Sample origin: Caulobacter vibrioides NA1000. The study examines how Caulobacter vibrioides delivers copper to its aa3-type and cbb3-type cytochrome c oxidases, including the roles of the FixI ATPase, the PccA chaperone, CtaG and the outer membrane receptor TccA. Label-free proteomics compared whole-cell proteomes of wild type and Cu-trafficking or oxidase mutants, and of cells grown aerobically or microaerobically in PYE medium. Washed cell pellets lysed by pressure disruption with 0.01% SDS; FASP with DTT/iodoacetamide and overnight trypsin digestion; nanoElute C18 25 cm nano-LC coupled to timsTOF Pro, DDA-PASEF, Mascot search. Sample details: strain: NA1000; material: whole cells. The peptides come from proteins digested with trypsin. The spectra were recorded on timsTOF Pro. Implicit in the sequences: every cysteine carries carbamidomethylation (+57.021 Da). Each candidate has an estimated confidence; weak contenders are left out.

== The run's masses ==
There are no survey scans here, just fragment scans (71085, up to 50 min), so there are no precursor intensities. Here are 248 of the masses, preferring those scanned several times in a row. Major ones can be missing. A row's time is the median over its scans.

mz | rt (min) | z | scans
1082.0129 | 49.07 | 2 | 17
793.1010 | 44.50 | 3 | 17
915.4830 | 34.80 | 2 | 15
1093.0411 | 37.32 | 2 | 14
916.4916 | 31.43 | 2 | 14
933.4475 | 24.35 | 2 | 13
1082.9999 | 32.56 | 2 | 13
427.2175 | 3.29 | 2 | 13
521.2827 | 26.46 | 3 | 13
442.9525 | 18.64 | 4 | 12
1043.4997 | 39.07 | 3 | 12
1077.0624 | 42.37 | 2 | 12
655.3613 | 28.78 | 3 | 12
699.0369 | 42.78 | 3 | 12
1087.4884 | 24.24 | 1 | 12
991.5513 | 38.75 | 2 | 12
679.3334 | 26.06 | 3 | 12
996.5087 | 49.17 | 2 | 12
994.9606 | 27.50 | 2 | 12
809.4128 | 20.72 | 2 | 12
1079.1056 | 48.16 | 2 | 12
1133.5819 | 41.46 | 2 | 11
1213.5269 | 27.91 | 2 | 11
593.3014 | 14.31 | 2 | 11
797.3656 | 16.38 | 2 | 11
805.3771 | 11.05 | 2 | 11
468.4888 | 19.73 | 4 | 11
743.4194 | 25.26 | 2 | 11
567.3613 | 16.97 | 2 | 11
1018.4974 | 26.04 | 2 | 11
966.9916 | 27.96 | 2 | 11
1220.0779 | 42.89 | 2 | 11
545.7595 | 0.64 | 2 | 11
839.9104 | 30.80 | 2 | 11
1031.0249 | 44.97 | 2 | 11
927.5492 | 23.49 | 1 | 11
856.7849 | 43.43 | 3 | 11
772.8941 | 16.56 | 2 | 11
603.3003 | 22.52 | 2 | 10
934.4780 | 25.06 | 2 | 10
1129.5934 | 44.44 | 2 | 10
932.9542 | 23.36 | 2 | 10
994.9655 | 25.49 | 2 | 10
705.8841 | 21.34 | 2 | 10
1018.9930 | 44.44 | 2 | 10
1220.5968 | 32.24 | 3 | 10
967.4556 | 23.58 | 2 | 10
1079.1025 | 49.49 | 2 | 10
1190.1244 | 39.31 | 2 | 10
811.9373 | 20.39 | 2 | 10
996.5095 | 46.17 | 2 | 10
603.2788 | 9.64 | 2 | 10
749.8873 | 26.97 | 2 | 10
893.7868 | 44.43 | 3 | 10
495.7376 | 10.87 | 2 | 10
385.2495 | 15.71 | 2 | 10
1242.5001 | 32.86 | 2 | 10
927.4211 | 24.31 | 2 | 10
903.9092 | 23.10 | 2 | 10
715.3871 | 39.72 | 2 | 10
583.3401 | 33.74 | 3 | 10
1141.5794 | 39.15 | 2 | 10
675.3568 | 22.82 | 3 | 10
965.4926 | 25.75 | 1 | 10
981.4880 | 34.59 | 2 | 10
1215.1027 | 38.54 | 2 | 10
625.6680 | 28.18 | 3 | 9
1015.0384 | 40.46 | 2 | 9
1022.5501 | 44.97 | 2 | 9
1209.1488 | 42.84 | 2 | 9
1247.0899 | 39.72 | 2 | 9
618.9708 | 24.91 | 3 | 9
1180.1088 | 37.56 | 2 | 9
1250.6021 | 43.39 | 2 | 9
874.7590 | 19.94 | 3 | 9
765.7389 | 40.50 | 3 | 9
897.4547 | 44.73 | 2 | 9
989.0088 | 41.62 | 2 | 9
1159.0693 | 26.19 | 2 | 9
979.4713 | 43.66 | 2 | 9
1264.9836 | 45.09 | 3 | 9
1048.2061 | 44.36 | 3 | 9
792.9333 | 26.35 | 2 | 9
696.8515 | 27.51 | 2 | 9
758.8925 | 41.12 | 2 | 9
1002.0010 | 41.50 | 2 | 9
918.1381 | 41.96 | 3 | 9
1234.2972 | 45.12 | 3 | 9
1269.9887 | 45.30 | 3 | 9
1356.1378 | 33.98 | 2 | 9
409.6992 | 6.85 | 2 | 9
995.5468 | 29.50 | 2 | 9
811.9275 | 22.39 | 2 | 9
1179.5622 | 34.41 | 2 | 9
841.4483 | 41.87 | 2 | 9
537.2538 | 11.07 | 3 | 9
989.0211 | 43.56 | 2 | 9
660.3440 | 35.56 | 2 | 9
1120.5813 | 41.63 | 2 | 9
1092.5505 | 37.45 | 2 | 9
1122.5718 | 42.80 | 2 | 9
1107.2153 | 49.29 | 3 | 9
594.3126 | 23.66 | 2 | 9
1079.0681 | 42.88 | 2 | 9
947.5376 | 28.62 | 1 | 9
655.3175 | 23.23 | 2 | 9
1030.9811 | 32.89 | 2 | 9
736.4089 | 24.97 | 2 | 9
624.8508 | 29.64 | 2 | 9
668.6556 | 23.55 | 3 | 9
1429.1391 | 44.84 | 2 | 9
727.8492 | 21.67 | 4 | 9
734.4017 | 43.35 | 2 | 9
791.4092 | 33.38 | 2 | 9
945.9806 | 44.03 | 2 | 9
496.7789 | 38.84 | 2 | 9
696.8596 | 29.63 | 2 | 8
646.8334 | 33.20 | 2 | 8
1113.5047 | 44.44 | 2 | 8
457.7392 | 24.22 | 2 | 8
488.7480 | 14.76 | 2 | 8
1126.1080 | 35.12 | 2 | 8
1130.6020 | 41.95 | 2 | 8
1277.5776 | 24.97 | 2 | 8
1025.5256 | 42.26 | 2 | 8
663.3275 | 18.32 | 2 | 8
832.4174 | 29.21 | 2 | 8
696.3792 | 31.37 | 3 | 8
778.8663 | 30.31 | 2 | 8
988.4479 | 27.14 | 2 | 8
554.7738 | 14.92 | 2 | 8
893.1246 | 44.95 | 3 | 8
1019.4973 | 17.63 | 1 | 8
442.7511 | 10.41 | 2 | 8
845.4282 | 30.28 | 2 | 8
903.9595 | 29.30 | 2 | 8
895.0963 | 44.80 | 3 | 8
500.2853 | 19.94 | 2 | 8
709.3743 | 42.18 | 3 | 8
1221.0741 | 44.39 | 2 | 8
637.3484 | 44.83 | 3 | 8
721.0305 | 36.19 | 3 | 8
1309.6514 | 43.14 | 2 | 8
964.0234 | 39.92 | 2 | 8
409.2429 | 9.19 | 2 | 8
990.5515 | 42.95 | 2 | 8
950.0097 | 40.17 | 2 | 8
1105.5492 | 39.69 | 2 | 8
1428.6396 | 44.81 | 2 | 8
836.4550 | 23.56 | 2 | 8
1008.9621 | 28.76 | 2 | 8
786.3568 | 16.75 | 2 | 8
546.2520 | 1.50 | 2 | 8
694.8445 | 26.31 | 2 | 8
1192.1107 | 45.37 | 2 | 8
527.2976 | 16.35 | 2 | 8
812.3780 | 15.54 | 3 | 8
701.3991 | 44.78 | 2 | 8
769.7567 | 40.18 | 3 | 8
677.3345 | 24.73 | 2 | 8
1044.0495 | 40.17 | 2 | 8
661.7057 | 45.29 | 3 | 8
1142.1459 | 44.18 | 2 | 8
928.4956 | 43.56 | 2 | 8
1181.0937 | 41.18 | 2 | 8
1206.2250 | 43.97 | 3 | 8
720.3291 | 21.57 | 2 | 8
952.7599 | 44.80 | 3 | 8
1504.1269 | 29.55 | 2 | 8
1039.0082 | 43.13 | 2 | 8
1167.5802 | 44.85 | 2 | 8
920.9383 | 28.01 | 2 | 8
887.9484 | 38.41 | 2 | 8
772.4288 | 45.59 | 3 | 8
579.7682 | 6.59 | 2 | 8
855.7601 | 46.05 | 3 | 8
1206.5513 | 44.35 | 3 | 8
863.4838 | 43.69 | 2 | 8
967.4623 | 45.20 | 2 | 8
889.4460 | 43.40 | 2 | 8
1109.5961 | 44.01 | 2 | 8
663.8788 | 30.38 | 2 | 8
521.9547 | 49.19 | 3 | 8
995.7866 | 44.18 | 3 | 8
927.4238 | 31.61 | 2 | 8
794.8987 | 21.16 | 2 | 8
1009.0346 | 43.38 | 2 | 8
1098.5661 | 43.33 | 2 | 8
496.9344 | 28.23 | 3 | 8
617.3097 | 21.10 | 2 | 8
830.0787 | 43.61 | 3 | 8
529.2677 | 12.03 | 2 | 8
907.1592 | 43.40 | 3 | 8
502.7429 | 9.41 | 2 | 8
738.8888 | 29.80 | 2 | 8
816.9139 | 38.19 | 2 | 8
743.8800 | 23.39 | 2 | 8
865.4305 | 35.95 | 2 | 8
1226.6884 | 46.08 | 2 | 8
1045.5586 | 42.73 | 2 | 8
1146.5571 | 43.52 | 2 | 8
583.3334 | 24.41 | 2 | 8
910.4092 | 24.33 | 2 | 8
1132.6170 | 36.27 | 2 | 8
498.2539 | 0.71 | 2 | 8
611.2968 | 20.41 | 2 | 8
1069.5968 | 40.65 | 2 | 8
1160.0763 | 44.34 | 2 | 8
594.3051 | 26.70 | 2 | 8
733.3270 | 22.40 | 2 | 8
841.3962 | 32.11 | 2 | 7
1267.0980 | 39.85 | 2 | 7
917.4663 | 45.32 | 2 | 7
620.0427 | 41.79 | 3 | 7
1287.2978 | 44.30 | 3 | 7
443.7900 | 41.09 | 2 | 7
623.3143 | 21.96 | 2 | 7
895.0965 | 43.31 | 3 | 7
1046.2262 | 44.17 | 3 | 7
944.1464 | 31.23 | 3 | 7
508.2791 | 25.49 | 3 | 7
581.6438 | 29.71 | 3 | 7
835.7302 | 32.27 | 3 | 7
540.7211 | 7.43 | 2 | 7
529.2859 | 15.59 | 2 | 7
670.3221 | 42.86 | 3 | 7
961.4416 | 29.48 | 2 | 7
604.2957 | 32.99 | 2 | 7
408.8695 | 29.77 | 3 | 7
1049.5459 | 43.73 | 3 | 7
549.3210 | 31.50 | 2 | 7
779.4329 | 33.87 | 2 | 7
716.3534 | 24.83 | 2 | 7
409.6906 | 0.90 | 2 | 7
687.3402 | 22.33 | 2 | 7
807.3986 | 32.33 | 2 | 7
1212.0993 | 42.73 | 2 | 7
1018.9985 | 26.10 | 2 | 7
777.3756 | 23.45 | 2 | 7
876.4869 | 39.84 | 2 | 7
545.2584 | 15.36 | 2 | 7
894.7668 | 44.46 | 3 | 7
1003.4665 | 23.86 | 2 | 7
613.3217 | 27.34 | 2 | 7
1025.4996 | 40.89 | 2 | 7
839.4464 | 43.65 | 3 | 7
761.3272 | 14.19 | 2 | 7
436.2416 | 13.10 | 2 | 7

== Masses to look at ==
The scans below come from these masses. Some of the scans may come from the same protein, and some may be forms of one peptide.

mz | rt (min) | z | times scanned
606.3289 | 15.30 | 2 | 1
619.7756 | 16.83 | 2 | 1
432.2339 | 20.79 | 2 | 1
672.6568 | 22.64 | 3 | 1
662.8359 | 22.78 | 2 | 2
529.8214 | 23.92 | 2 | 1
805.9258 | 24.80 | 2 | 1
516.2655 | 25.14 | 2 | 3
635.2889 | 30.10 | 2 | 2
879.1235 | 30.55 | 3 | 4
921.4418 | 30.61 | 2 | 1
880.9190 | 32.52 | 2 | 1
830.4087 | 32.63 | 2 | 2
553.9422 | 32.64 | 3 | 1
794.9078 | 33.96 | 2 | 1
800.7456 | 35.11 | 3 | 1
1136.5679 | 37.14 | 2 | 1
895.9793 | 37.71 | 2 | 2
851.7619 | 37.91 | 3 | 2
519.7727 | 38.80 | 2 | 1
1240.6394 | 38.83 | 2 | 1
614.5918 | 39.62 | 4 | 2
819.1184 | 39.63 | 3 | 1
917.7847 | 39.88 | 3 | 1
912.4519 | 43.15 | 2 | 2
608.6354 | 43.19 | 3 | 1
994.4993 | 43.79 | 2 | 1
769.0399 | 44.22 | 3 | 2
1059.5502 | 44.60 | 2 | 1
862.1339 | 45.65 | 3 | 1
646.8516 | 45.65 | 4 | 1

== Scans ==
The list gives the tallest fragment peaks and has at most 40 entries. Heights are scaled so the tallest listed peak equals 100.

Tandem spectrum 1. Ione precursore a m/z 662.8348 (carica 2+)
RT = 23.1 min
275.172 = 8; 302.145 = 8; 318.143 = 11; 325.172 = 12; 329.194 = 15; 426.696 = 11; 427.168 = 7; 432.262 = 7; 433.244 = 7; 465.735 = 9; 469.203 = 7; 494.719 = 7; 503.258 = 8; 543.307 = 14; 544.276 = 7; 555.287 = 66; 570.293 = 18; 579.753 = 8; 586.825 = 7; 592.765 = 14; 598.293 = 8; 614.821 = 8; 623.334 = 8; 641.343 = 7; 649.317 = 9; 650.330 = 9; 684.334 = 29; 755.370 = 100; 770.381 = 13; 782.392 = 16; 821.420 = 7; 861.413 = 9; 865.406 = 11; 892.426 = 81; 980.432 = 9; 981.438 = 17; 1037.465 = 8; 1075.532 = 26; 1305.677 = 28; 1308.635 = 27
Proposed peptide: FTALHAEPEGPR
Assignment confidence: 0.99
Annotated peaks:
| m/z | ion |
|---|---|
| 302.145 | b3-H2O |
| 329.194 | y3 |
| 433.244 | b4 |
| 503.258 | y9²⁺ |
| 555.287 | y5 |
| 570.293 | b5 |
| 623.334 | b6-H2O |
| 641.343 | b6 |
| 684.334 | y6 |
| 755.370 | y7 |
| 770.381 | b7 |
| 892.426 | y8 |

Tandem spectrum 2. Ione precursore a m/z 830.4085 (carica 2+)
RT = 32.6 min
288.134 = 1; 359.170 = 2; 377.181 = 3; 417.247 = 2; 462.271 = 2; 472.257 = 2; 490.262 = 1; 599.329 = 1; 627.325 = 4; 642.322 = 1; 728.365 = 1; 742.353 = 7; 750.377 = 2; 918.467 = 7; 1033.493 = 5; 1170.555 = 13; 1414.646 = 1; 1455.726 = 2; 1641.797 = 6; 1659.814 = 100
Proposed peptide: GFTALHDPAGFENGVK
Assignment confidence: 0.99
Annotated peaks:
| m/z | ion |
|---|---|
| 288.134 | b3-H2O |
| 359.170 | b4-H2O |
| 377.181 | b4 |
| 417.247 | y4 |
| 462.271 | a5 |
| 472.257 | b5-H2O |
| 490.262 | b5 |
| 599.329 | a6 |
| 627.325 | b6 |
| 642.322 | y12²⁺ |
| 728.365 | y14²⁺ |
| 742.353 | b7 |
| 750.377 | y7 |
| 918.467 | y9 |
| 1033.493 | y10 |
| 1170.555 | y11 |
| 1414.646 | b14 |
| 1455.726 | y14 |
| 1659.814 | prec |

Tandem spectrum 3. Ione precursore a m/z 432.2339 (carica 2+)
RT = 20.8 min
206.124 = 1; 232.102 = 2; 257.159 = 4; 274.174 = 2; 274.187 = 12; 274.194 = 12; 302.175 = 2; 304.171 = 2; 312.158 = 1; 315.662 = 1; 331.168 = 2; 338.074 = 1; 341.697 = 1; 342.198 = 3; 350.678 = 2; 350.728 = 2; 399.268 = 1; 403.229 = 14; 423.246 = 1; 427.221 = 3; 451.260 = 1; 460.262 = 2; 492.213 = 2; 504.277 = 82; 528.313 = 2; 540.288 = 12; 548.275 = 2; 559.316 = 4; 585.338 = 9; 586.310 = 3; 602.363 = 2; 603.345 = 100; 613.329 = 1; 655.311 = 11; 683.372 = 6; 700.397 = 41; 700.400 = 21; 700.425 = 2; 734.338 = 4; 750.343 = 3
Proposed peptide: YPVTEVR
Assignment confidence: 0.99
Annotated peaks:
| m/z | ion |
|---|---|
| 257.159 | y2-NH3 |
| 274.187 | y2 |
| 302.175 | y5²⁺ |
| 341.697 | y6-H2O²⁺ |
| 403.229 | y3 |
| 427.221 | internal PVTE |
| 504.277 | y4 |
| 585.338 | y5-H2O |
| 603.345 | y5 |
| 683.372 | y6-NH3 |
| 700.400 | y6 |

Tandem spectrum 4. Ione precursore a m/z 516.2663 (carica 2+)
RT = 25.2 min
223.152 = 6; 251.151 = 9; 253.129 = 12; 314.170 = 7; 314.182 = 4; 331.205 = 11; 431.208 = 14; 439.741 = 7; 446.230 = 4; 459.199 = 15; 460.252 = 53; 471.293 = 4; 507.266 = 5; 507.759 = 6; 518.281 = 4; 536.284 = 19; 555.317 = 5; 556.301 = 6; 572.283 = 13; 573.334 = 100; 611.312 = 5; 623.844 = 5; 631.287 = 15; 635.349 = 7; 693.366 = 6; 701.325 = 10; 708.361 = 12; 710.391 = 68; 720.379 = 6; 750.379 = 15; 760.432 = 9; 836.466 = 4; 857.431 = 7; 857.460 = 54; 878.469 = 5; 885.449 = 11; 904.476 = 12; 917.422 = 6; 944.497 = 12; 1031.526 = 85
Proposed peptide: SSFHLEGVR
Assignment confidence: 0.99
Annotated peaks:
| m/z | ion |
|---|---|
| 251.151 | internal HL |
| 314.182 | y3-NH3 |
| 331.205 | y3 |
| 459.199 | b4 |
| 460.252 | y4 |
| 507.266 | prec-H2O²⁺ |
| 507.759 | prec-NH3²⁺ |
| 555.317 | y5-H2O |
| 556.301 | y5-NH3 |
| 572.283 | b5 |
| 573.334 | y5 |
| 693.366 | y6-NH3 |
| 701.325 | b6 |
| 710.391 | y6 |
| 857.460 | y7 |
| 944.497 | y8 |
| 1031.526 | prec |

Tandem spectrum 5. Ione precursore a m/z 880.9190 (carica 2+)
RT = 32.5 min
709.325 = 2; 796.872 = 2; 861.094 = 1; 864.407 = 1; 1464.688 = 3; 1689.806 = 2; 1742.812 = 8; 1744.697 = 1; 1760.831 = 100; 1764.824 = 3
Proposed peptide: APGAHGAIDVYSFGADGR
Assignment confidence: 0.60
Annotated peaks:
| m/z | ion |
|---|---|
| 709.325 | y7 |
| 796.872 | y16²⁺ |
| 1464.688 | y14 |
| 1689.806 | y17 |
| 1760.831 | prec |

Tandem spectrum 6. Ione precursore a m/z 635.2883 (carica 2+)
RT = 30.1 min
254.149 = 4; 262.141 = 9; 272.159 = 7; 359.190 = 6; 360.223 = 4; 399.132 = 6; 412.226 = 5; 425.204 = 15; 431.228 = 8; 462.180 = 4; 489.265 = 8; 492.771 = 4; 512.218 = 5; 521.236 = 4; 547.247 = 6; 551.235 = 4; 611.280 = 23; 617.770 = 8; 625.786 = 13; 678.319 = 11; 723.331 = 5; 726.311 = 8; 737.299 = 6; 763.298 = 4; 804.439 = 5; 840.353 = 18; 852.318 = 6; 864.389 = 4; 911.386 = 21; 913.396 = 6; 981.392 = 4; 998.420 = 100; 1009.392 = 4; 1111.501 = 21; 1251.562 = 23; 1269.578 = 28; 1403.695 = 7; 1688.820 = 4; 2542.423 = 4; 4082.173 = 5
Proposed peptide: TGISANDWYDK
Assignment confidence: 0.99
Annotated peaks:
| m/z | ion |
|---|---|
| 254.149 | b3-H2O |
| 262.141 | y2 |
| 272.159 | b3 |
| 359.190 | b4 |
| 412.226 | b5-H2O |
| 425.204 | y3 |
| 547.247 | y9-H2O²⁺ |
| 611.280 | y4 |
| 726.311 | y5 |
| 840.353 | y6 |
| 911.386 | y7 |
| 981.392 | y8-NH3 |
| 998.420 | y8 |
| 1111.501 | y9 |
| 1269.578 | prec |

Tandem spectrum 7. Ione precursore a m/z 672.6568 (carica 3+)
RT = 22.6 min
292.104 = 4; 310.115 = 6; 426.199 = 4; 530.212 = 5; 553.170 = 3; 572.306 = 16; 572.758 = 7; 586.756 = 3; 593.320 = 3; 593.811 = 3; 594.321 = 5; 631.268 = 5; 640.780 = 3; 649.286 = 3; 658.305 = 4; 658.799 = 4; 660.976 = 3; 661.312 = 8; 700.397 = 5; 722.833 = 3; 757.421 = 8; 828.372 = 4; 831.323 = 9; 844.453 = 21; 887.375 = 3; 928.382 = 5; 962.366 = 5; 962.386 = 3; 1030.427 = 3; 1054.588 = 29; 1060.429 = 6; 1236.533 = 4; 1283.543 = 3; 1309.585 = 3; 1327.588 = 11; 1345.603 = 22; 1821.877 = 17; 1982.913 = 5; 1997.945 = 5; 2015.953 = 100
Proposed peptide: GHDYDKDMPISGKPGVGDK
Assignment confidence: 0.99
Annotated peaks:
| m/z | ion |
|---|---|
| 292.104 | b3-H2O |
| 310.115 | b3 |
| 426.199 | internal PGVGD |
| 530.212 | b9²⁺ |
| 572.306 | y6 |
| 586.756 | b10²⁺ |
| 593.320 | y12²⁺ |
| 700.397 | y7 |
| 722.833 | b13²⁺ |
| 757.421 | y8 |
| 831.323 | b7 |
| 844.453 | y9 |
| 962.366 | b8 |
| 1054.588 | y11 |
| 1821.877 | y17 |
| 2015.953 | prec |

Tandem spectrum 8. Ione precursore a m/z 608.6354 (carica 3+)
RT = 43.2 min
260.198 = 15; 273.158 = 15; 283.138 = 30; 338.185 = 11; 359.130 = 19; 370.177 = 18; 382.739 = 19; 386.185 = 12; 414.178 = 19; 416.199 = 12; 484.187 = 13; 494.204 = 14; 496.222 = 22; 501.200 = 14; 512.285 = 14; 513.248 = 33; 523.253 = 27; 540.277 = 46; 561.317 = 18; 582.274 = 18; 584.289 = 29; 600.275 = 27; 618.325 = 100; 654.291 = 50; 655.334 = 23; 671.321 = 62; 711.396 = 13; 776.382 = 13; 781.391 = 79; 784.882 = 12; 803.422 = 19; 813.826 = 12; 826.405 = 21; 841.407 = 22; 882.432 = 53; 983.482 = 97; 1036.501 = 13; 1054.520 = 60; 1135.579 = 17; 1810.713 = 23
Proposed peptide: AVSPANMVATTYGDWLK
Assignment confidence: 0.99
Annotated peaks:
| m/z | ion |
|---|---|
| 260.198 | y2 |
| 283.138 | internal PAN |
| 414.178 | internal PANM |
| 416.199 | internal ANMV |
| 512.285 | a6 |
| 513.248 | internal PANMV |
| 523.253 | b6-NH3 |
| 540.277 | b6 |
| 584.289 | internal PANMVA |
| 618.325 | y5 |
| 654.291 | b7-NH3 |
| 671.321 | b7 |
| 781.391 | y6 |
| 882.432 | y7 |
| 983.482 | y8 |
| 1036.501 | y9-H2O |
| 1054.520 | y9 |
| 1135.579 | y10-H2O |

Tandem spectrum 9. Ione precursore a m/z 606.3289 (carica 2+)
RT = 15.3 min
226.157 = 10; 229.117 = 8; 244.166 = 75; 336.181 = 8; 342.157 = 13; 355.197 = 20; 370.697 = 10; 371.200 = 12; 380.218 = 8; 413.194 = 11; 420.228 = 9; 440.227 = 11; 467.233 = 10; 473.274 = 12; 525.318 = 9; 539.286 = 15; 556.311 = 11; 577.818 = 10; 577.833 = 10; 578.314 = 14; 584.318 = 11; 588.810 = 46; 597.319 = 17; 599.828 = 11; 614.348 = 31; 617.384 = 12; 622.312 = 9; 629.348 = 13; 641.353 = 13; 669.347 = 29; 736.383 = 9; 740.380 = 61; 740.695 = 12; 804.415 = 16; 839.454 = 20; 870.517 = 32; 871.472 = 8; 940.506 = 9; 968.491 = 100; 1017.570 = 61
Proposed peptide: unidentified

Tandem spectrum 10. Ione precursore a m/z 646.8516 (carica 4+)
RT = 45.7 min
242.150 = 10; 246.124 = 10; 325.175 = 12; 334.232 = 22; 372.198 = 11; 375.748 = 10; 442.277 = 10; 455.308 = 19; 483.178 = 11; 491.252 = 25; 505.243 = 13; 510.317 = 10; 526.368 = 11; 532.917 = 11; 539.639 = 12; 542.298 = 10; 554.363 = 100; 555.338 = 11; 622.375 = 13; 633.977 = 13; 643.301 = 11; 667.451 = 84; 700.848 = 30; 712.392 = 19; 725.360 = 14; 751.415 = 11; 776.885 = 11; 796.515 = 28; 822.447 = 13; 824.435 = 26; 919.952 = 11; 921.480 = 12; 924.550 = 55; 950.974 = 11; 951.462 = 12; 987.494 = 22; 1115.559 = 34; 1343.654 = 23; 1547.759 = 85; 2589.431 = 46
Proposed peptide: KGGVIVIQEIFGLDQYVHQDVAR
Assignment confidence: 0.90
Annotated peaks:
| m/z | ion |
|---|---|
| 242.150 | internal IQ |
| 334.232 | b7²⁺ |
| 510.317 | b10-H2O²⁺ |
| 526.368 | a6 |
| 554.363 | b6 |
| 667.451 | b7 |
| 700.848 | y12²⁺ |
| 725.360 | y6 |
| 824.435 | y7 |
| 924.550 | b9 |
| 950.974 | y16-NH3²⁺ |
| 987.494 | y8 |
| 1115.559 | y9 |
| 1343.654 | y11 |
| 1547.759 | y13 |

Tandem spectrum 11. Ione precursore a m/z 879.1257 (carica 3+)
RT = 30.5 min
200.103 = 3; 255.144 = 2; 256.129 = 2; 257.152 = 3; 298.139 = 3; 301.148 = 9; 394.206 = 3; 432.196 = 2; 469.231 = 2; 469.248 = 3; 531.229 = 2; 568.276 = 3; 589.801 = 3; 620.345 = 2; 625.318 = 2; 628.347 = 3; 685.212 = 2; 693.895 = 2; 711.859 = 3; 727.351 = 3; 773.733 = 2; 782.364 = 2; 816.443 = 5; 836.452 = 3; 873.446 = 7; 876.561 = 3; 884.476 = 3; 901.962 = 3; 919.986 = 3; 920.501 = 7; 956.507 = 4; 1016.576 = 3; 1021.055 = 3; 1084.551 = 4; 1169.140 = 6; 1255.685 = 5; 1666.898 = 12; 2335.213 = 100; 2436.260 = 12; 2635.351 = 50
Proposed peptide: GAATPAEQAATPDAKPAATVPTLAGETK
Assignment confidence: 0.90
Annotated peaks:
| m/z | ion |
|---|---|
| 200.103 | b3 |
| 298.139 | internal PAE |
| 301.148 | b4 |
| 628.347 | y13²⁺ |
| 816.443 | y8 |
| 873.446 | prec-NH3³⁺ |
| 884.476 | y18²⁺ |
| 919.986 | y19²⁺ |
| 1255.685 | y13 |
| 1666.898 | y17 |
| 2335.213 | y24 |
| 2436.260 | y25 |
| 2635.351 | prec |

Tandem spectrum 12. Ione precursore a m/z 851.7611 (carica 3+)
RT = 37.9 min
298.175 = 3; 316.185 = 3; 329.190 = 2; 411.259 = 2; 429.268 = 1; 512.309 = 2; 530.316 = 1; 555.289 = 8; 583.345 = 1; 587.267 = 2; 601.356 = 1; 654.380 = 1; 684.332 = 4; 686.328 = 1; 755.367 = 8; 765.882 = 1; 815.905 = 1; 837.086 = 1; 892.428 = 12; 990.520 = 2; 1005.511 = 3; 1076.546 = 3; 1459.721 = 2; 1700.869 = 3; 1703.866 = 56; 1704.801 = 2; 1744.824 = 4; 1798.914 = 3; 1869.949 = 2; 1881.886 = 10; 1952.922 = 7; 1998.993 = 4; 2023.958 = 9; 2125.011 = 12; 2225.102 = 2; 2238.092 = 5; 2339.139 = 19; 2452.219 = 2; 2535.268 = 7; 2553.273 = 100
Compared with scan 1, this peptide measures about 1228.61 Da heavier. Shared peaks include that scan's y3, y5, y6, y7 and y8. Shifted by that mass: scan 1's b5 to 1798.914 (b17 here), b6 to 1869.949 (b18 here), b7 to 1998.993 (b19 here).
Proposed peptide: TITLTAAHDGFTFTALHAEPEGPR
Assignment confidence: 0.99
Annotated peaks:
| m/z | ion |
|---|---|
| 298.175 | b3-H2O |
| 316.185 | b3 |
| 329.190 | y3 |
| 411.259 | b4-H2O |
| 429.268 | b4 |
| 512.309 | b5-H2O |
| 530.316 | b5 |
| 555.289 | y5 |
| 583.345 | b6-H2O |
| 601.356 | b6 |
| 654.380 | b7-H2O |
| 684.332 | y6 |
| 755.367 | y7 |
| 765.882 | b15-H2O²⁺ |
| 892.428 | y8 |
| 1005.511 | y9 |
| 1076.546 | y10 |
| 1459.721 | b14-H2O |
| 1744.824 | y16 |
| 1798.914 | b17 |
| 1869.949 | b18 |
| 1881.886 | y17 |
| 1952.922 | y18 |
| 1998.993 | b19 |
| 2023.958 | y19 |
| 2125.011 | y20 |
| 2225.102 | b21 |
| 2238.092 | y21 |
| 2339.139 | y22 |
| 2452.219 | y23 |
| 2553.273 | prec |

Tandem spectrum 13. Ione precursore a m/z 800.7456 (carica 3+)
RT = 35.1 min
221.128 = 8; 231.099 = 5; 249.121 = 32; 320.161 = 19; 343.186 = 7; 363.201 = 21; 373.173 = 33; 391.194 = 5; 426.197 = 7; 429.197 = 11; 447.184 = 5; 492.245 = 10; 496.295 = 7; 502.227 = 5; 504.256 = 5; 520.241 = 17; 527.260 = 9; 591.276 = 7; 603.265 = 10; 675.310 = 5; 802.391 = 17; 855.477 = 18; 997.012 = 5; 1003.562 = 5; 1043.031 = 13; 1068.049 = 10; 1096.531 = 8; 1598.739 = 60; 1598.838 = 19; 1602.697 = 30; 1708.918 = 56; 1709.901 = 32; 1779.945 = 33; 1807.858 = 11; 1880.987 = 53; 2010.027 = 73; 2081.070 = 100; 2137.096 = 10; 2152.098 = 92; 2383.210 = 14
Proposed peptide: TFAAETAPTIQEHLNMAEGLKK
Assignment confidence: 0.90
Annotated peaks:
| m/z | ion |
|---|---|
| 221.128 | a2 |
| 231.099 | internal ET |
| 249.121 | b2 |
| 320.161 | b3 |
| 363.201 | a4 |
| 373.173 | internal AAET |
| 391.194 | b4 |
| 492.245 | a5 |
| 502.227 | b5-H2O |
| 520.241 | b5 |
| 997.012 | y18-NH3²⁺ |
| 1003.562 | y9 |
| 1068.049 | y20-NH3²⁺ |
| 1708.918 | y15 |
| 1779.945 | y16 |
| 1880.987 | y17 |
| 2010.027 | y18 |
| 2081.070 | y19 |
| 2152.098 | y20 |

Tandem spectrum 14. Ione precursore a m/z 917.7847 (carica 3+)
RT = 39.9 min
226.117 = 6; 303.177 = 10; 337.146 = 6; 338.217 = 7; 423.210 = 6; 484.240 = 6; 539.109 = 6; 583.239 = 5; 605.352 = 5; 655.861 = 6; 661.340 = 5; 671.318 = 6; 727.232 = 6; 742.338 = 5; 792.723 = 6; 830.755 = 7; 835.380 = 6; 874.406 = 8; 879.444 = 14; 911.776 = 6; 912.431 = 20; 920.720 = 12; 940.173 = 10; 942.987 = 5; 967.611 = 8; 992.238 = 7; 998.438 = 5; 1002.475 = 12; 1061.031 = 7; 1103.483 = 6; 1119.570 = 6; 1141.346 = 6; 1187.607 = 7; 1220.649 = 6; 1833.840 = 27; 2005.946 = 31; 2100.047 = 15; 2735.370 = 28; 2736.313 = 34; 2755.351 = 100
Proposed peptide: DFDKQYADVMIDTHQSTLNLLQR
Assignment confidence: 0.60
Annotated peaks:
| m/z | ion |
|---|---|
| 303.177 | y2 |
| 655.861 | y11²⁺ |
| 879.444 | y22³⁺ |
| 911.776 | prec-H2O³⁺ |
| 998.438 | b17²⁺ |
| 1103.483 | b19-NH3²⁺ |
| 1187.607 | y20²⁺ |
| 2100.047 | y18-H2O |

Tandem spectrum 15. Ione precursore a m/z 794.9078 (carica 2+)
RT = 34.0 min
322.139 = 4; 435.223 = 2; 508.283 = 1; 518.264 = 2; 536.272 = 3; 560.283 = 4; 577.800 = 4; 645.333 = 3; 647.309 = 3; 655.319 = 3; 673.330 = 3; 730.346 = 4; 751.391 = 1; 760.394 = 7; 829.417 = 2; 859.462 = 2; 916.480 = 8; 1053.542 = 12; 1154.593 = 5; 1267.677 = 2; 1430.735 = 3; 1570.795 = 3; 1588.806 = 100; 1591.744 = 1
Proposed peptide: unknown

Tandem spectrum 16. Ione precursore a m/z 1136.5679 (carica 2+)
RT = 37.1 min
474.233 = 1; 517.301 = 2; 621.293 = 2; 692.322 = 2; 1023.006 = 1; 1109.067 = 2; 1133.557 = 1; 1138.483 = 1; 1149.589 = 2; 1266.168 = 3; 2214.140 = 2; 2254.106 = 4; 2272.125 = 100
Proposed peptide: TFAAETAPTIQEHLNMAEGLK
Assignment confidence: 0.60
Annotated peaks:
| m/z | ion |
|---|---|
| 517.301 | y5 |
| 621.293 | b6 |
| 692.322 | b7 |
| 2272.125 | prec |

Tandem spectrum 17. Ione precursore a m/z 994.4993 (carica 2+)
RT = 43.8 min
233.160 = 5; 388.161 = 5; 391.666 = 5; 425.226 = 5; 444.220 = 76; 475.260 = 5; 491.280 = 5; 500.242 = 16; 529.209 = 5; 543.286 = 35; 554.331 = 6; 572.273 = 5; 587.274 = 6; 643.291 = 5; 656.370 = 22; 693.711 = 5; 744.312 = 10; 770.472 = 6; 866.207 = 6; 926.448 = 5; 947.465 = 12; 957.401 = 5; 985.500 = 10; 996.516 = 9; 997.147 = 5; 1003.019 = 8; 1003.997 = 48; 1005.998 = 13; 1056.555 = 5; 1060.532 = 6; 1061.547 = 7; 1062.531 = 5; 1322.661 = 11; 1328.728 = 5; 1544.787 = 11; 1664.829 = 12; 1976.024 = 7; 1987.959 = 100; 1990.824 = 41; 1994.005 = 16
Proposed peptide: GGSWICTGLDATIIVPGDR
Assignment confidence: 0.90
Annotated peaks:
| m/z | ion |
|---|---|
| 388.161 | b4 |
| 444.220 | y4 |
| 543.286 | y5 |
| 656.370 | y6 |
| 744.312 | b7-H2O |
| 985.500 | prec-H2O²⁺ |
| 1056.555 | y10 |
| 1544.787 | b15 |

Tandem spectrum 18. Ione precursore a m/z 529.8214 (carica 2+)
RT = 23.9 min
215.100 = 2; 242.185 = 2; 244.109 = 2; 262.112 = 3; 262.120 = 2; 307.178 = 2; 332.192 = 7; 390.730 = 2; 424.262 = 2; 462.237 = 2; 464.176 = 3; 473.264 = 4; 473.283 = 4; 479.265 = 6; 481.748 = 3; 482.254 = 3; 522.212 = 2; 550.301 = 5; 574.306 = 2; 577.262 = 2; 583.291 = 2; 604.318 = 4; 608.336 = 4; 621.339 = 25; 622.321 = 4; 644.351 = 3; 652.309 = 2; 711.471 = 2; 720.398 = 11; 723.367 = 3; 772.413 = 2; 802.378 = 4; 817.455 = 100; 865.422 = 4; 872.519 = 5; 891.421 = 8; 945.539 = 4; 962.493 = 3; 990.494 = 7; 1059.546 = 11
Proposed peptide: LKPVAAFNAK
Assignment confidence: 0.99
Annotated peaks:
| m/z | ion |
|---|---|
| 242.185 | b2 |
| 262.120 | internal FN |
| 332.192 | y3 |
| 462.237 | y4-NH3 |
| 473.283 | y9²⁺ |
| 479.265 | y4 |
| 550.301 | y5 |
| 604.318 | y6-NH3 |
| 621.339 | y6 |
| 720.398 | y7 |
| 817.455 | y8 |
| 945.539 | y9 |

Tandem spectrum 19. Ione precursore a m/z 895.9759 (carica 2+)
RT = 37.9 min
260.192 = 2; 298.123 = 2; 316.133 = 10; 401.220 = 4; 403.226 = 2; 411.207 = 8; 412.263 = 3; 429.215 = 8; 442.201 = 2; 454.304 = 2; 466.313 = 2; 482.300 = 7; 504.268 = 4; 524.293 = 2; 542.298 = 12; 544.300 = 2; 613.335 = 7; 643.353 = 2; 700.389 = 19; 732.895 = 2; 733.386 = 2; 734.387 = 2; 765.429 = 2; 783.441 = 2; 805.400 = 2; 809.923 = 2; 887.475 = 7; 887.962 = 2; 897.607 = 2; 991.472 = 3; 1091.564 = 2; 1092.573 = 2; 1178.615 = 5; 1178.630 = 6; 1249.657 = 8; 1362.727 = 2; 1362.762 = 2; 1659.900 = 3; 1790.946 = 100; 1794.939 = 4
Proposed peptide: MPSIIAGLNGHPVEDIK
Assignment confidence: 0.99
Annotated peaks:
| m/z | ion |
|---|---|
| 298.123 | b3-H2O |
| 316.133 | b3 |
| 401.220 | a4 |
| 411.207 | b4-H2O |
| 429.215 | b4 |
| 504.268 | y4 |
| 524.293 | b5-H2O |
| 542.298 | b5 |
| 613.335 | b6 |
| 700.389 | y6 |
| 765.429 | b8-H2O |
| 783.441 | b8 |
| 991.472 | y9-NH3 |
| 1091.564 | b11 |
| 1092.573 | b11 isotope |
| 1178.615 | y11 |
| 1249.657 | y12 |
| 1362.727 | y13 |
| 1659.900 | y16 |
| 1790.946 | prec |

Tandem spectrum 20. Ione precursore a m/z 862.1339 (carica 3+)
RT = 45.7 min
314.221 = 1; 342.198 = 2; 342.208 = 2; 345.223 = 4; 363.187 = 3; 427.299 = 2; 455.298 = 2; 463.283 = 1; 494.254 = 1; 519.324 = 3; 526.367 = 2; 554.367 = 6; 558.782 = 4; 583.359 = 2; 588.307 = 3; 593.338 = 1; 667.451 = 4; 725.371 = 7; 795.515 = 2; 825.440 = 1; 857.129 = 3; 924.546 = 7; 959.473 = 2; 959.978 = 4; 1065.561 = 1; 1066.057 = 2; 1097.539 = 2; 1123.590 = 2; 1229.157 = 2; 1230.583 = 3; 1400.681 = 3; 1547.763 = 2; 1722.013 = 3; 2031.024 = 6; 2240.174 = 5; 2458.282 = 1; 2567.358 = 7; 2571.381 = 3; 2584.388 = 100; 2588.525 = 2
The same neutral mass as scan 10, in a different charge state and at about the same time. The peaks in common include that scan's b6, b7, b9, y6 and y13.
Proposed peptide: KGGVIVIQEIFGLDQYVHQDVAR
Assignment confidence: 0.99
Annotated peaks:
| m/z | ion |
|---|---|
| 314.221 | a4 |
| 342.208 | b4 |
| 345.223 | y3 |
| 363.187 | y6²⁺ |
| 455.298 | b5 |
| 494.254 | y8²⁺ |
| 519.324 | b10²⁺ |
| 526.367 | a6 |
| 554.367 | b6 |
| 588.307 | y5 |
| 667.451 | b7 |
| 725.371 | y6 |
| 795.515 | b8 |
| 924.546 | b9 |
| 959.473 | y16²⁺ |
| 959.978 | y16²⁺ isotope |
| 1065.561 | y18²⁺ |
| 1066.057 | y18²⁺ isotope |
| 1097.539 | y9-H2O |
| 1230.583 | y10 |
| 1400.681 | y12 |
| 1547.763 | y13 |
| 2031.024 | y17 |
| 2240.174 | b20 |
| 2584.388 | prec |

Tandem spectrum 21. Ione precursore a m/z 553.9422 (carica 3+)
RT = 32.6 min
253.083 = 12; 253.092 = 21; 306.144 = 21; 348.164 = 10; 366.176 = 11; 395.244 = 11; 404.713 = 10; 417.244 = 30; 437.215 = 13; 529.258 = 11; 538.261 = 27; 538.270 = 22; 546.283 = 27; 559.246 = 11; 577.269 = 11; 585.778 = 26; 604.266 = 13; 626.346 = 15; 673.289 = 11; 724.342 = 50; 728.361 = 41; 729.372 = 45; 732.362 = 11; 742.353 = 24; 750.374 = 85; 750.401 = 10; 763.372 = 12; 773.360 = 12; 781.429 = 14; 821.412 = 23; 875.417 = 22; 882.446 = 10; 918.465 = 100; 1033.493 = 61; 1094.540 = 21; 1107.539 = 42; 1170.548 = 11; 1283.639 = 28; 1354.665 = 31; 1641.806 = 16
Same neutral mass as scan 2, in a different charge state and at about the same time. The peaks in common include scan 2's b7, y4, y7, y9, y10, y11 and y14²⁺.
Proposed peptide: GFTALHDPAGFENGVK
Assignment confidence: 0.99
Annotated peaks:
| m/z | ion |
|---|---|
| 253.092 | internal HD |
| 306.144 | b3 |
| 366.176 | internal LHD |
| 417.244 | y4 |
| 437.215 | internal ALHD |
| 529.258 | y5-NH3 |
| 546.283 | y5 |
| 577.269 | y11-NH3²⁺ |
| 585.778 | y11²⁺ |
| 724.342 | b7-H2O |
| 728.361 | y14²⁺ |
| 732.362 | y7-H2O |
| 742.353 | b7 |
| 750.374 | y7 |
| 821.412 | y8 |
| 918.465 | y9 |
| 1033.493 | y10 |
| 1170.548 | y11 |
| 1283.639 | y12 |
| 1354.665 | y13 |

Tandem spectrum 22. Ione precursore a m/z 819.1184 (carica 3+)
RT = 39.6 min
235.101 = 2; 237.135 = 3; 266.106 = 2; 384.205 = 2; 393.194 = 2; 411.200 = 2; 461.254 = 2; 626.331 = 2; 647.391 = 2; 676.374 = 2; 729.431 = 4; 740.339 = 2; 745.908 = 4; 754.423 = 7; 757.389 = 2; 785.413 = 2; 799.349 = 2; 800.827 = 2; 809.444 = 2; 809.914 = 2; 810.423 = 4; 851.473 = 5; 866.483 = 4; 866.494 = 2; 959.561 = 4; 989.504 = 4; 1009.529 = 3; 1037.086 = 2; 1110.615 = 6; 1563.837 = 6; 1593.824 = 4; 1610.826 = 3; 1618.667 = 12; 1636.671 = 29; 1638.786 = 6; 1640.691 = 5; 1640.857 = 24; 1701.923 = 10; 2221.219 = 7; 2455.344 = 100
Proposed peptide: HVFLEKPPGVTVGEVHELAAVAR
Assignment confidence: 0.90
Annotated peaks:
| m/z | ion |
|---|---|
| 237.135 | b2 |
| 384.205 | b3 |
| 626.331 | b5 |
| 676.374 | y13²⁺ |
| 729.431 | y7 |
| 745.908 | b14²⁺ |
| 754.423 | b6 |
| 851.473 | b7 |
| 866.483 | y8 |
| 1701.923 | y17 |
| 2455.344 | prec |

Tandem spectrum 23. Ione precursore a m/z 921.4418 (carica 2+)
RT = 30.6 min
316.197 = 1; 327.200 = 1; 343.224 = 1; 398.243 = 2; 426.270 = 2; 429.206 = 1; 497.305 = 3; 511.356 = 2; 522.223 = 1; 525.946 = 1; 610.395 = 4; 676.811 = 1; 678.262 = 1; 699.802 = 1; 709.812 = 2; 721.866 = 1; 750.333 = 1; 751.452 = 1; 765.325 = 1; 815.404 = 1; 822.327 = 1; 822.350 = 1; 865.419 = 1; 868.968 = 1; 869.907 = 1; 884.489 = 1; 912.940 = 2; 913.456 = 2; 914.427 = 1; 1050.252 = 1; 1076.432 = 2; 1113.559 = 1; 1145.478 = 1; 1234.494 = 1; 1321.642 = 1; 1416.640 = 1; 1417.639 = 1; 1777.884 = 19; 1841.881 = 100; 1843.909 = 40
Proposed peptide: GGVLVALSADHGGADM[Oxidation]AER
Assignment confidence: 0.90
Annotated peaks:
| m/z | ion |
|---|---|
| 327.200 | b4 |
| 426.270 | b5 |
| 497.305 | b6 |
| 610.395 | b7 |
| 699.802 | y14-H2O²⁺ |
| 765.325 | y7 |
| 822.350 | y8 |
| 912.940 | prec-NH3²⁺ |
| 1145.478 | y11 |
| 1416.640 | y14 |
| 1417.639 | y14 isotope |
| 1841.881 | prec |

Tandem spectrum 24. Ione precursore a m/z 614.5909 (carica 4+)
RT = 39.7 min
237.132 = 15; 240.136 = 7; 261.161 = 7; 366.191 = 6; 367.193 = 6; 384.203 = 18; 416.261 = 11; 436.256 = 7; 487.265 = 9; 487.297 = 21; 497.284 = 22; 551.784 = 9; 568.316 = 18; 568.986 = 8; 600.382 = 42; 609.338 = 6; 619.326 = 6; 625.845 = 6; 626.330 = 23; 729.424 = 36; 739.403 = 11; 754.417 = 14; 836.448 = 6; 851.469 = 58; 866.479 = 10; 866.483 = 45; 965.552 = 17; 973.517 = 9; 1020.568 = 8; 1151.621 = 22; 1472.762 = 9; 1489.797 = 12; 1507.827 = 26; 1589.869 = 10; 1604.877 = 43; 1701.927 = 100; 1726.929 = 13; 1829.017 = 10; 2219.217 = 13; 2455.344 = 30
Same neutral mass as scan 22, in a different charge state and at about the same time. Shared peaks include that scan's b2, b3, b5, b6, b7, y7, y8 and y17.
Proposed peptide: HVFLEKPPGVTVGEVHELAAVAR
Assignment confidence: 0.99
Annotated peaks:
| m/z | ion |
|---|---|
| 237.132 | b2 |
| 261.161 | internal FL |
| 366.191 | b3-H2O |
| 384.203 | b3 |
| 416.261 | y4 |
| 487.297 | y5 |
| 497.284 | b4 |
| 600.382 | y6 |
| 619.326 | b17³⁺ |
| 625.845 | y12²⁺ |
| 626.330 | b5 |
| 729.424 | y7 |
| 754.417 | b6 |
| 851.469 | b7 |
| 866.483 | y8 |
| 965.552 | y9 |
| 1151.621 | y11 |
| 1489.797 | y15-H2O |
| 1507.827 | y15 |
| 1589.869 | b15 |
| 1604.877 | y16 |
| 1701.927 | y17 |
| 1726.929 | b16 |
| 2219.217 | y21 |
| 2455.344 | prec |

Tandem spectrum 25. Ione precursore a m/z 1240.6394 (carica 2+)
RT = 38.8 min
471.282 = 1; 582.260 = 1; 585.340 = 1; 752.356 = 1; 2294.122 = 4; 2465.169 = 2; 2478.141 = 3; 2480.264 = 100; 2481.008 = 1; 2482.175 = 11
Proposed peptide: SFFEAGIKPPPGVDPGAPMNPNLK
Assignment confidence: 0.60
Annotated peaks:
| m/z | ion |
|---|---|
| 582.260 | b5 |
| 585.340 | y5 |
| 752.356 | b7 |
| 2480.264 | prec |

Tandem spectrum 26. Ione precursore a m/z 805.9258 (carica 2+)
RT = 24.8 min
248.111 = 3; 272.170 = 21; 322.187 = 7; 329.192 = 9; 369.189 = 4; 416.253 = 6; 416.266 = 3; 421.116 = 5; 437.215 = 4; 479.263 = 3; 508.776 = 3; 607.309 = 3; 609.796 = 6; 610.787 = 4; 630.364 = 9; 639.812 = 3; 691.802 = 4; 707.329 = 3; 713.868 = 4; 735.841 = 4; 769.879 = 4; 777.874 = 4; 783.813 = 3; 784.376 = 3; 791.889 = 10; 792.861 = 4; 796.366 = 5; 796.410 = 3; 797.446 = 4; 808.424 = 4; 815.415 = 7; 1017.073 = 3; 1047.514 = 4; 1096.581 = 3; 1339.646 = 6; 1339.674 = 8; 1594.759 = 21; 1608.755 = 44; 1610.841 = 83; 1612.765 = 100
Proposed peptide: IAHDQHLPALAGDPR
Assignment confidence: 0.70
Other contenders: IAHDQHLPAIAGDPR - 0.20
The sequence fits with Ile and with Leu.
Annotated peaks, assuming the first:
| m/z | ion |
|---|---|
| 272.170 | y2 |
| 322.187 | b3 |
| 369.189 | y3-H2O |
| 437.215 | b4 |
| 713.868 | y13²⁺ |
| 815.415 | b7 |
| 1096.581 | b10 |
| 1339.674 | b13 |
| 1610.841 | prec |

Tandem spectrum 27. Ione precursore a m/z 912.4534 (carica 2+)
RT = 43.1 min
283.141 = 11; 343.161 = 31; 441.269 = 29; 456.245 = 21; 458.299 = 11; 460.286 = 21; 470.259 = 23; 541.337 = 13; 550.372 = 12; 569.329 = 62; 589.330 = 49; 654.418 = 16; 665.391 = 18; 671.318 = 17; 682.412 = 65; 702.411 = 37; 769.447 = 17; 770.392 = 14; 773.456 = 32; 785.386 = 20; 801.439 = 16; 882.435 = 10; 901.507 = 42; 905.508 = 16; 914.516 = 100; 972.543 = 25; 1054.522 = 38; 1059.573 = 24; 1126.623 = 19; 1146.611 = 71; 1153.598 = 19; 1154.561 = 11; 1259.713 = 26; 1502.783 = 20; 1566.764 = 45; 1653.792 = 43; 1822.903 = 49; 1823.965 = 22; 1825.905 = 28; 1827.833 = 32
The same neutral mass as scan 8, in a different charge state and at about the same time. The peaks in common include scan 8's b7, y7 and y9.
Proposed peptide: AVSPANMVATTYGDWLK
Assignment confidence: 0.90
Annotated peaks:
| m/z | ion |
|---|---|
| 671.318 | b7 |
| 770.392 | b8 |
| 882.435 | y7 |
| 1054.522 | y9 |
| 1153.598 | y10 |
| 1566.764 | y14 |
| 1653.792 | y15 |

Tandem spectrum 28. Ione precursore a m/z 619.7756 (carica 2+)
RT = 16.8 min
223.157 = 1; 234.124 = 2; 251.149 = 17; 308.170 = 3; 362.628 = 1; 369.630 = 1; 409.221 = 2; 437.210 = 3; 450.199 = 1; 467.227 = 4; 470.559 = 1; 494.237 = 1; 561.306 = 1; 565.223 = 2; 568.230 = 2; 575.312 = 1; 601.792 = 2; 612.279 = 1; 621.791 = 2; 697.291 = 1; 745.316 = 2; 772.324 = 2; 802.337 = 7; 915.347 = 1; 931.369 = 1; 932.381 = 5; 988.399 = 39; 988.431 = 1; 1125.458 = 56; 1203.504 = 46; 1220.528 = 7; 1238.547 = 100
Proposed peptide: LHGEGYDYER
Assignment confidence: 0.99
Annotated peaks:
| m/z | ion |
|---|---|
| 223.157 | a2 |
| 251.149 | b2 |
| 308.170 | b3 |
| 409.221 | a4 |
| 437.210 | b4 |
| 450.199 | y3-NH3 |
| 467.227 | y3 |
| 494.237 | b5 |
| 565.223 | y4-NH3 |
| 745.316 | y5 |
| 772.324 | b7 |
| 802.337 | y6 |
| 931.369 | y7 |
| 988.399 | y8 |
| 1125.458 | y9 |
| 1238.547 | prec |

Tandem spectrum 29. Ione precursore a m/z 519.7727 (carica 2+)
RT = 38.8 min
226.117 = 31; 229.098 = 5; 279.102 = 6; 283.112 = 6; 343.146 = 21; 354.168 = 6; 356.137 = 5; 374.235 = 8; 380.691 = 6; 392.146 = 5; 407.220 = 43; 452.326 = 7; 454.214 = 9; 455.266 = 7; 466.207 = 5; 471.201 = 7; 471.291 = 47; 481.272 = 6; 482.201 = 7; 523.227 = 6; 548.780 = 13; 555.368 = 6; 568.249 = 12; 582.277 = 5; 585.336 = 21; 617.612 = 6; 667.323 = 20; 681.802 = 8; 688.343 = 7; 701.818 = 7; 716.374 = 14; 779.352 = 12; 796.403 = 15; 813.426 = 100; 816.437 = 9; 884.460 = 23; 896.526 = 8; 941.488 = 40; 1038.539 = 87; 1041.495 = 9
Proposed peptide: PGAPMNPNLK
Assignment confidence: 0.99
Annotated peaks:
| m/z | ion |
|---|---|
| 226.117 | b3 |
| 229.098 | internal PM |
| 374.235 | y3 |
| 407.220 | y7²⁺ |
| 454.214 | b5 |
| 471.291 | y4 |
| 568.249 | b6 |
| 585.336 | y5 |
| 667.323 | internal PMNPNL |
| 716.374 | y6 |
| 779.352 | b8 |
| 796.403 | y7-NH3 |
| 813.426 | y7 |
| 884.460 | y8 |
| 941.488 | y9 |
| 1038.539 | prec |

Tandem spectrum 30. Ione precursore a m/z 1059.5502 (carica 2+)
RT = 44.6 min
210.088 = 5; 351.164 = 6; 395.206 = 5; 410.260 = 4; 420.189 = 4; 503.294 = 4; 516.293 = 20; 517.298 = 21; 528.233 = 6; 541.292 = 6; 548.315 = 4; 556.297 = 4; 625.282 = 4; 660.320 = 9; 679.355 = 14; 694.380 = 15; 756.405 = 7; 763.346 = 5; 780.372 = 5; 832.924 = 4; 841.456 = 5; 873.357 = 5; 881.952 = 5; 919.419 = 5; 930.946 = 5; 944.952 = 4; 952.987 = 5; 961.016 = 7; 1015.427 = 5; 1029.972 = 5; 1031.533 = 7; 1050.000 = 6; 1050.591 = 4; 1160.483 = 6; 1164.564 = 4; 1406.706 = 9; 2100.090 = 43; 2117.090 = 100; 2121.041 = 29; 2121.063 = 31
Proposed peptide: QALSGVGVEIDEGALYPMLR
Assignment confidence: 0.90
Annotated peaks:
| m/z | ion |
|---|---|
| 516.293 | y4 |
| 679.355 | y5 |
| 694.380 | b8-H2O |
| 1031.533 | y9-H2O |
| 1164.564 | y10 |

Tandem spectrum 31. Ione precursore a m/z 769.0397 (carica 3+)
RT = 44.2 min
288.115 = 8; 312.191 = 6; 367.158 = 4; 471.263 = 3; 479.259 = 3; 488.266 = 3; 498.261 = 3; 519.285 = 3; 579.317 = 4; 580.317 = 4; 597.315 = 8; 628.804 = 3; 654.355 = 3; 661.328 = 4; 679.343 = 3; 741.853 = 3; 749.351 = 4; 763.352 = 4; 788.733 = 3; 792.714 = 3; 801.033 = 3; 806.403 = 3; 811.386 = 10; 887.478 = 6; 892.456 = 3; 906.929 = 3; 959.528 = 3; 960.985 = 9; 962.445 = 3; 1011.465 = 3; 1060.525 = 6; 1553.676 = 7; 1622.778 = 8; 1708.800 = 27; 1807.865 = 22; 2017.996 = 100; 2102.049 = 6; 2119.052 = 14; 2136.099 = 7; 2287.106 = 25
Proposed peptide: GETPLVGVCFGHQIMAEAFGGK
Assignment confidence: 0.90
Annotated peaks:
| m/z | ion |
|---|---|
| 288.115 | b3 |
| 312.191 | internal TPL |
| 367.158 | b4-H2O |
| 479.259 | y5 |
| 498.261 | b5 |
| 579.317 | b6-H2O |
| 597.315 | b6 |
| 654.355 | b7 |
| 661.328 | y7-H2O |
| 679.343 | y7 |
| 763.352 | prec-NH3³⁺ |
| 960.985 | y18²⁺ |
| 1060.525 | b10 |
| 1708.800 | y16 |
| 1807.865 | y17 |
| 2017.996 | y19 |
| 2102.049 | y20-NH3 |
| 2119.052 | y20 |

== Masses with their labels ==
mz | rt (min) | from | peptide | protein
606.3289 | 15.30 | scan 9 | unknown | -
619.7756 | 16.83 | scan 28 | LHGEGYDYER | Alkaline phosphatase (A0A0H3CCE1)
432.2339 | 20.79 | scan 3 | YPVTEVR | Uncharacterized protein (A0A0H3C5C6)
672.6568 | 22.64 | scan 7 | GHDYDKDMPISGKPGVGDK | Endopygalactorunase (A0A0H3C448)
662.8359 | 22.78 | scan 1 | FTALHAEPEGPR | Carboxymethylenebutenolidase (A0A0H3C611)
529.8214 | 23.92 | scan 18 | LKPVAAFNAK | Alkaline phosphatase (A0A0H3CCE1)
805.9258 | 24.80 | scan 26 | IAHDQHLPALAGDPR (I or L uncertain) | D-galactose 1-dehydrogenase (A0A0H3C753)
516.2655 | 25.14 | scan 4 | SSFHLEGVR | Endopygalactorunase (A0A0H3C448)
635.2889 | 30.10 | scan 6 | TGISANDWYDK | Alkaline phosphatase (A0A0H3CCE1)
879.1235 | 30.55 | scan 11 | GAATPAEQAATPDAKPAATVPTLAGETK | Outer membrane protein (A0A0H3CFM0)
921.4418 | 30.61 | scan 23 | GGVLVALSADHGGADM[Oxidation]AER | Alkaline phosphatase (A0A0H3CCE1)
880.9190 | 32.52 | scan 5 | APGAHGAIDVYSFGADGR (uncertain) | Type II secretion system core protein G (A0A0H3C653), if the peptide is right
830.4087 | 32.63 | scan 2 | GFTALHDPAGFENGVK | Carboxymethylenebutenolidase (A0A0H3C611)
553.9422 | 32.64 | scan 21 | GFTALHDPAGFENGVK | Carboxymethylenebutenolidase (A0A0H3C611)
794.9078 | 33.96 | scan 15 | unknown | -
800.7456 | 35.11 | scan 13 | TFAAETAPTIQEHLNMAEGLKK | Outer membrane protein (A0A0H3CFM0)
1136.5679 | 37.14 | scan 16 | TFAAETAPTIQEHLNMAEGLK (uncertain) | Outer membrane protein (A0A0H3CFM0), if the peptide is right
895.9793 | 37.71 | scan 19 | MPSIIAGLNGHPVEDIK | Endopygalactorunase (A0A0H3C448)
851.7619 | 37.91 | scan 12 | TITLTAAHDGFTFTALHAEPEGPR | Carboxymethylenebutenolidase (A0A0H3C611)
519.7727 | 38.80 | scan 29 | PGAPMNPNLK | DUF1467 domain-containing protein (A0A0H3CAW3)
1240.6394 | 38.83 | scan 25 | SFFEAGIKPPPGVDPGAPMNPNLK (uncertain) | DUF1467 domain-containing protein (A0A0H3CAW3), if the peptide is right
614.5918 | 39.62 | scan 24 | HVFLEKPPGVTVGEVHELAAVAR | D-galactose 1-dehydrogenase (A0A0H3C753)
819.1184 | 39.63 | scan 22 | HVFLEKPPGVTVGEVHELAAVAR | D-galactose 1-dehydrogenase (A0A0H3C753)
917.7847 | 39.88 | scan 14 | DFDKQYADVMIDTHQSTLNLLQR (uncertain) | Outer membrane protein (A0A0H3CFM0), if the peptide is right
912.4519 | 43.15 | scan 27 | AVSPANMVATTYGDWLK | Alkaline phosphatase (A0A0H3CCE1)
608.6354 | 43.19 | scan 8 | AVSPANMVATTYGDWLK | Alkaline phosphatase (A0A0H3CCE1)
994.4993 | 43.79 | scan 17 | GGSWICTGLDATIIVPGDR | Uncharacterized protein (A0A0H3C5C6)
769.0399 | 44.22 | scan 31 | GETPLVGVCFGHQIMAEAFGGK | Type 1 glutamine amidotransferase (GATase1) domain protein (A0A0H3C3K7)
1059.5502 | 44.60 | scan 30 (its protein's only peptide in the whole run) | QALSGVGVEIDEGALYPMLR | PadR-family transcriptional regulator (A0A0H3CBB0) (rests on one peptide)
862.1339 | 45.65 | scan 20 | KGGVIVIQEIFGLDQYVHQDVAR | Carboxymethylenebutenolidase (A0A0H3C611)
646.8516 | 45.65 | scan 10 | KGGVIVIQEIFGLDQYVHQDVAR | Carboxymethylenebutenolidase (A0A0H3C611)

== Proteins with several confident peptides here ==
- Scans 1, 2, 10, 12, 20 and 21: 4 peptides of Carboxymethylenebutenolidase (CCNA_00511, A0A0H3C611). These scans cover residues 4-50 and 70-85 of its 226 residues.
- Scans 3 and 17: 2 peptides of Uncharacterized protein (CCNA_00687, A0A0H3C5C6). These scans cover residues 80-98 and 104-110 of its 123 residues.
- Scans 4, 7 and 19: 3 peptides of Endopygalactorunase (CCNA_00608, A0A0H3C448). These scans cover residues 163-181, 392-408 and 496-504 of its 527 residues.
- Scans 6, 8, 18, 23, 27 and 28: 5 peptides of Alkaline phosphatase (CCNA_02545, A0A0H3CCE1). These scans cover residues 87-97, 121-137, 189-198 and 338-366 of its 557 residues.
- Scans 11 and 13: 2 peptides of Outer membrane protein (CCNA_03678, A0A0H3CFM0). These scans cover residues 29-56 and 174-195 of its 208 residues. Scans 14 and 16 may belong here too.
- Scans 22, 24 and 26: 2 peptides of D-galactose 1-dehydrogenase (CCNA_01018, A0A0H3C753). These scans cover residues 12-26 and 84-106 of its 307 residues.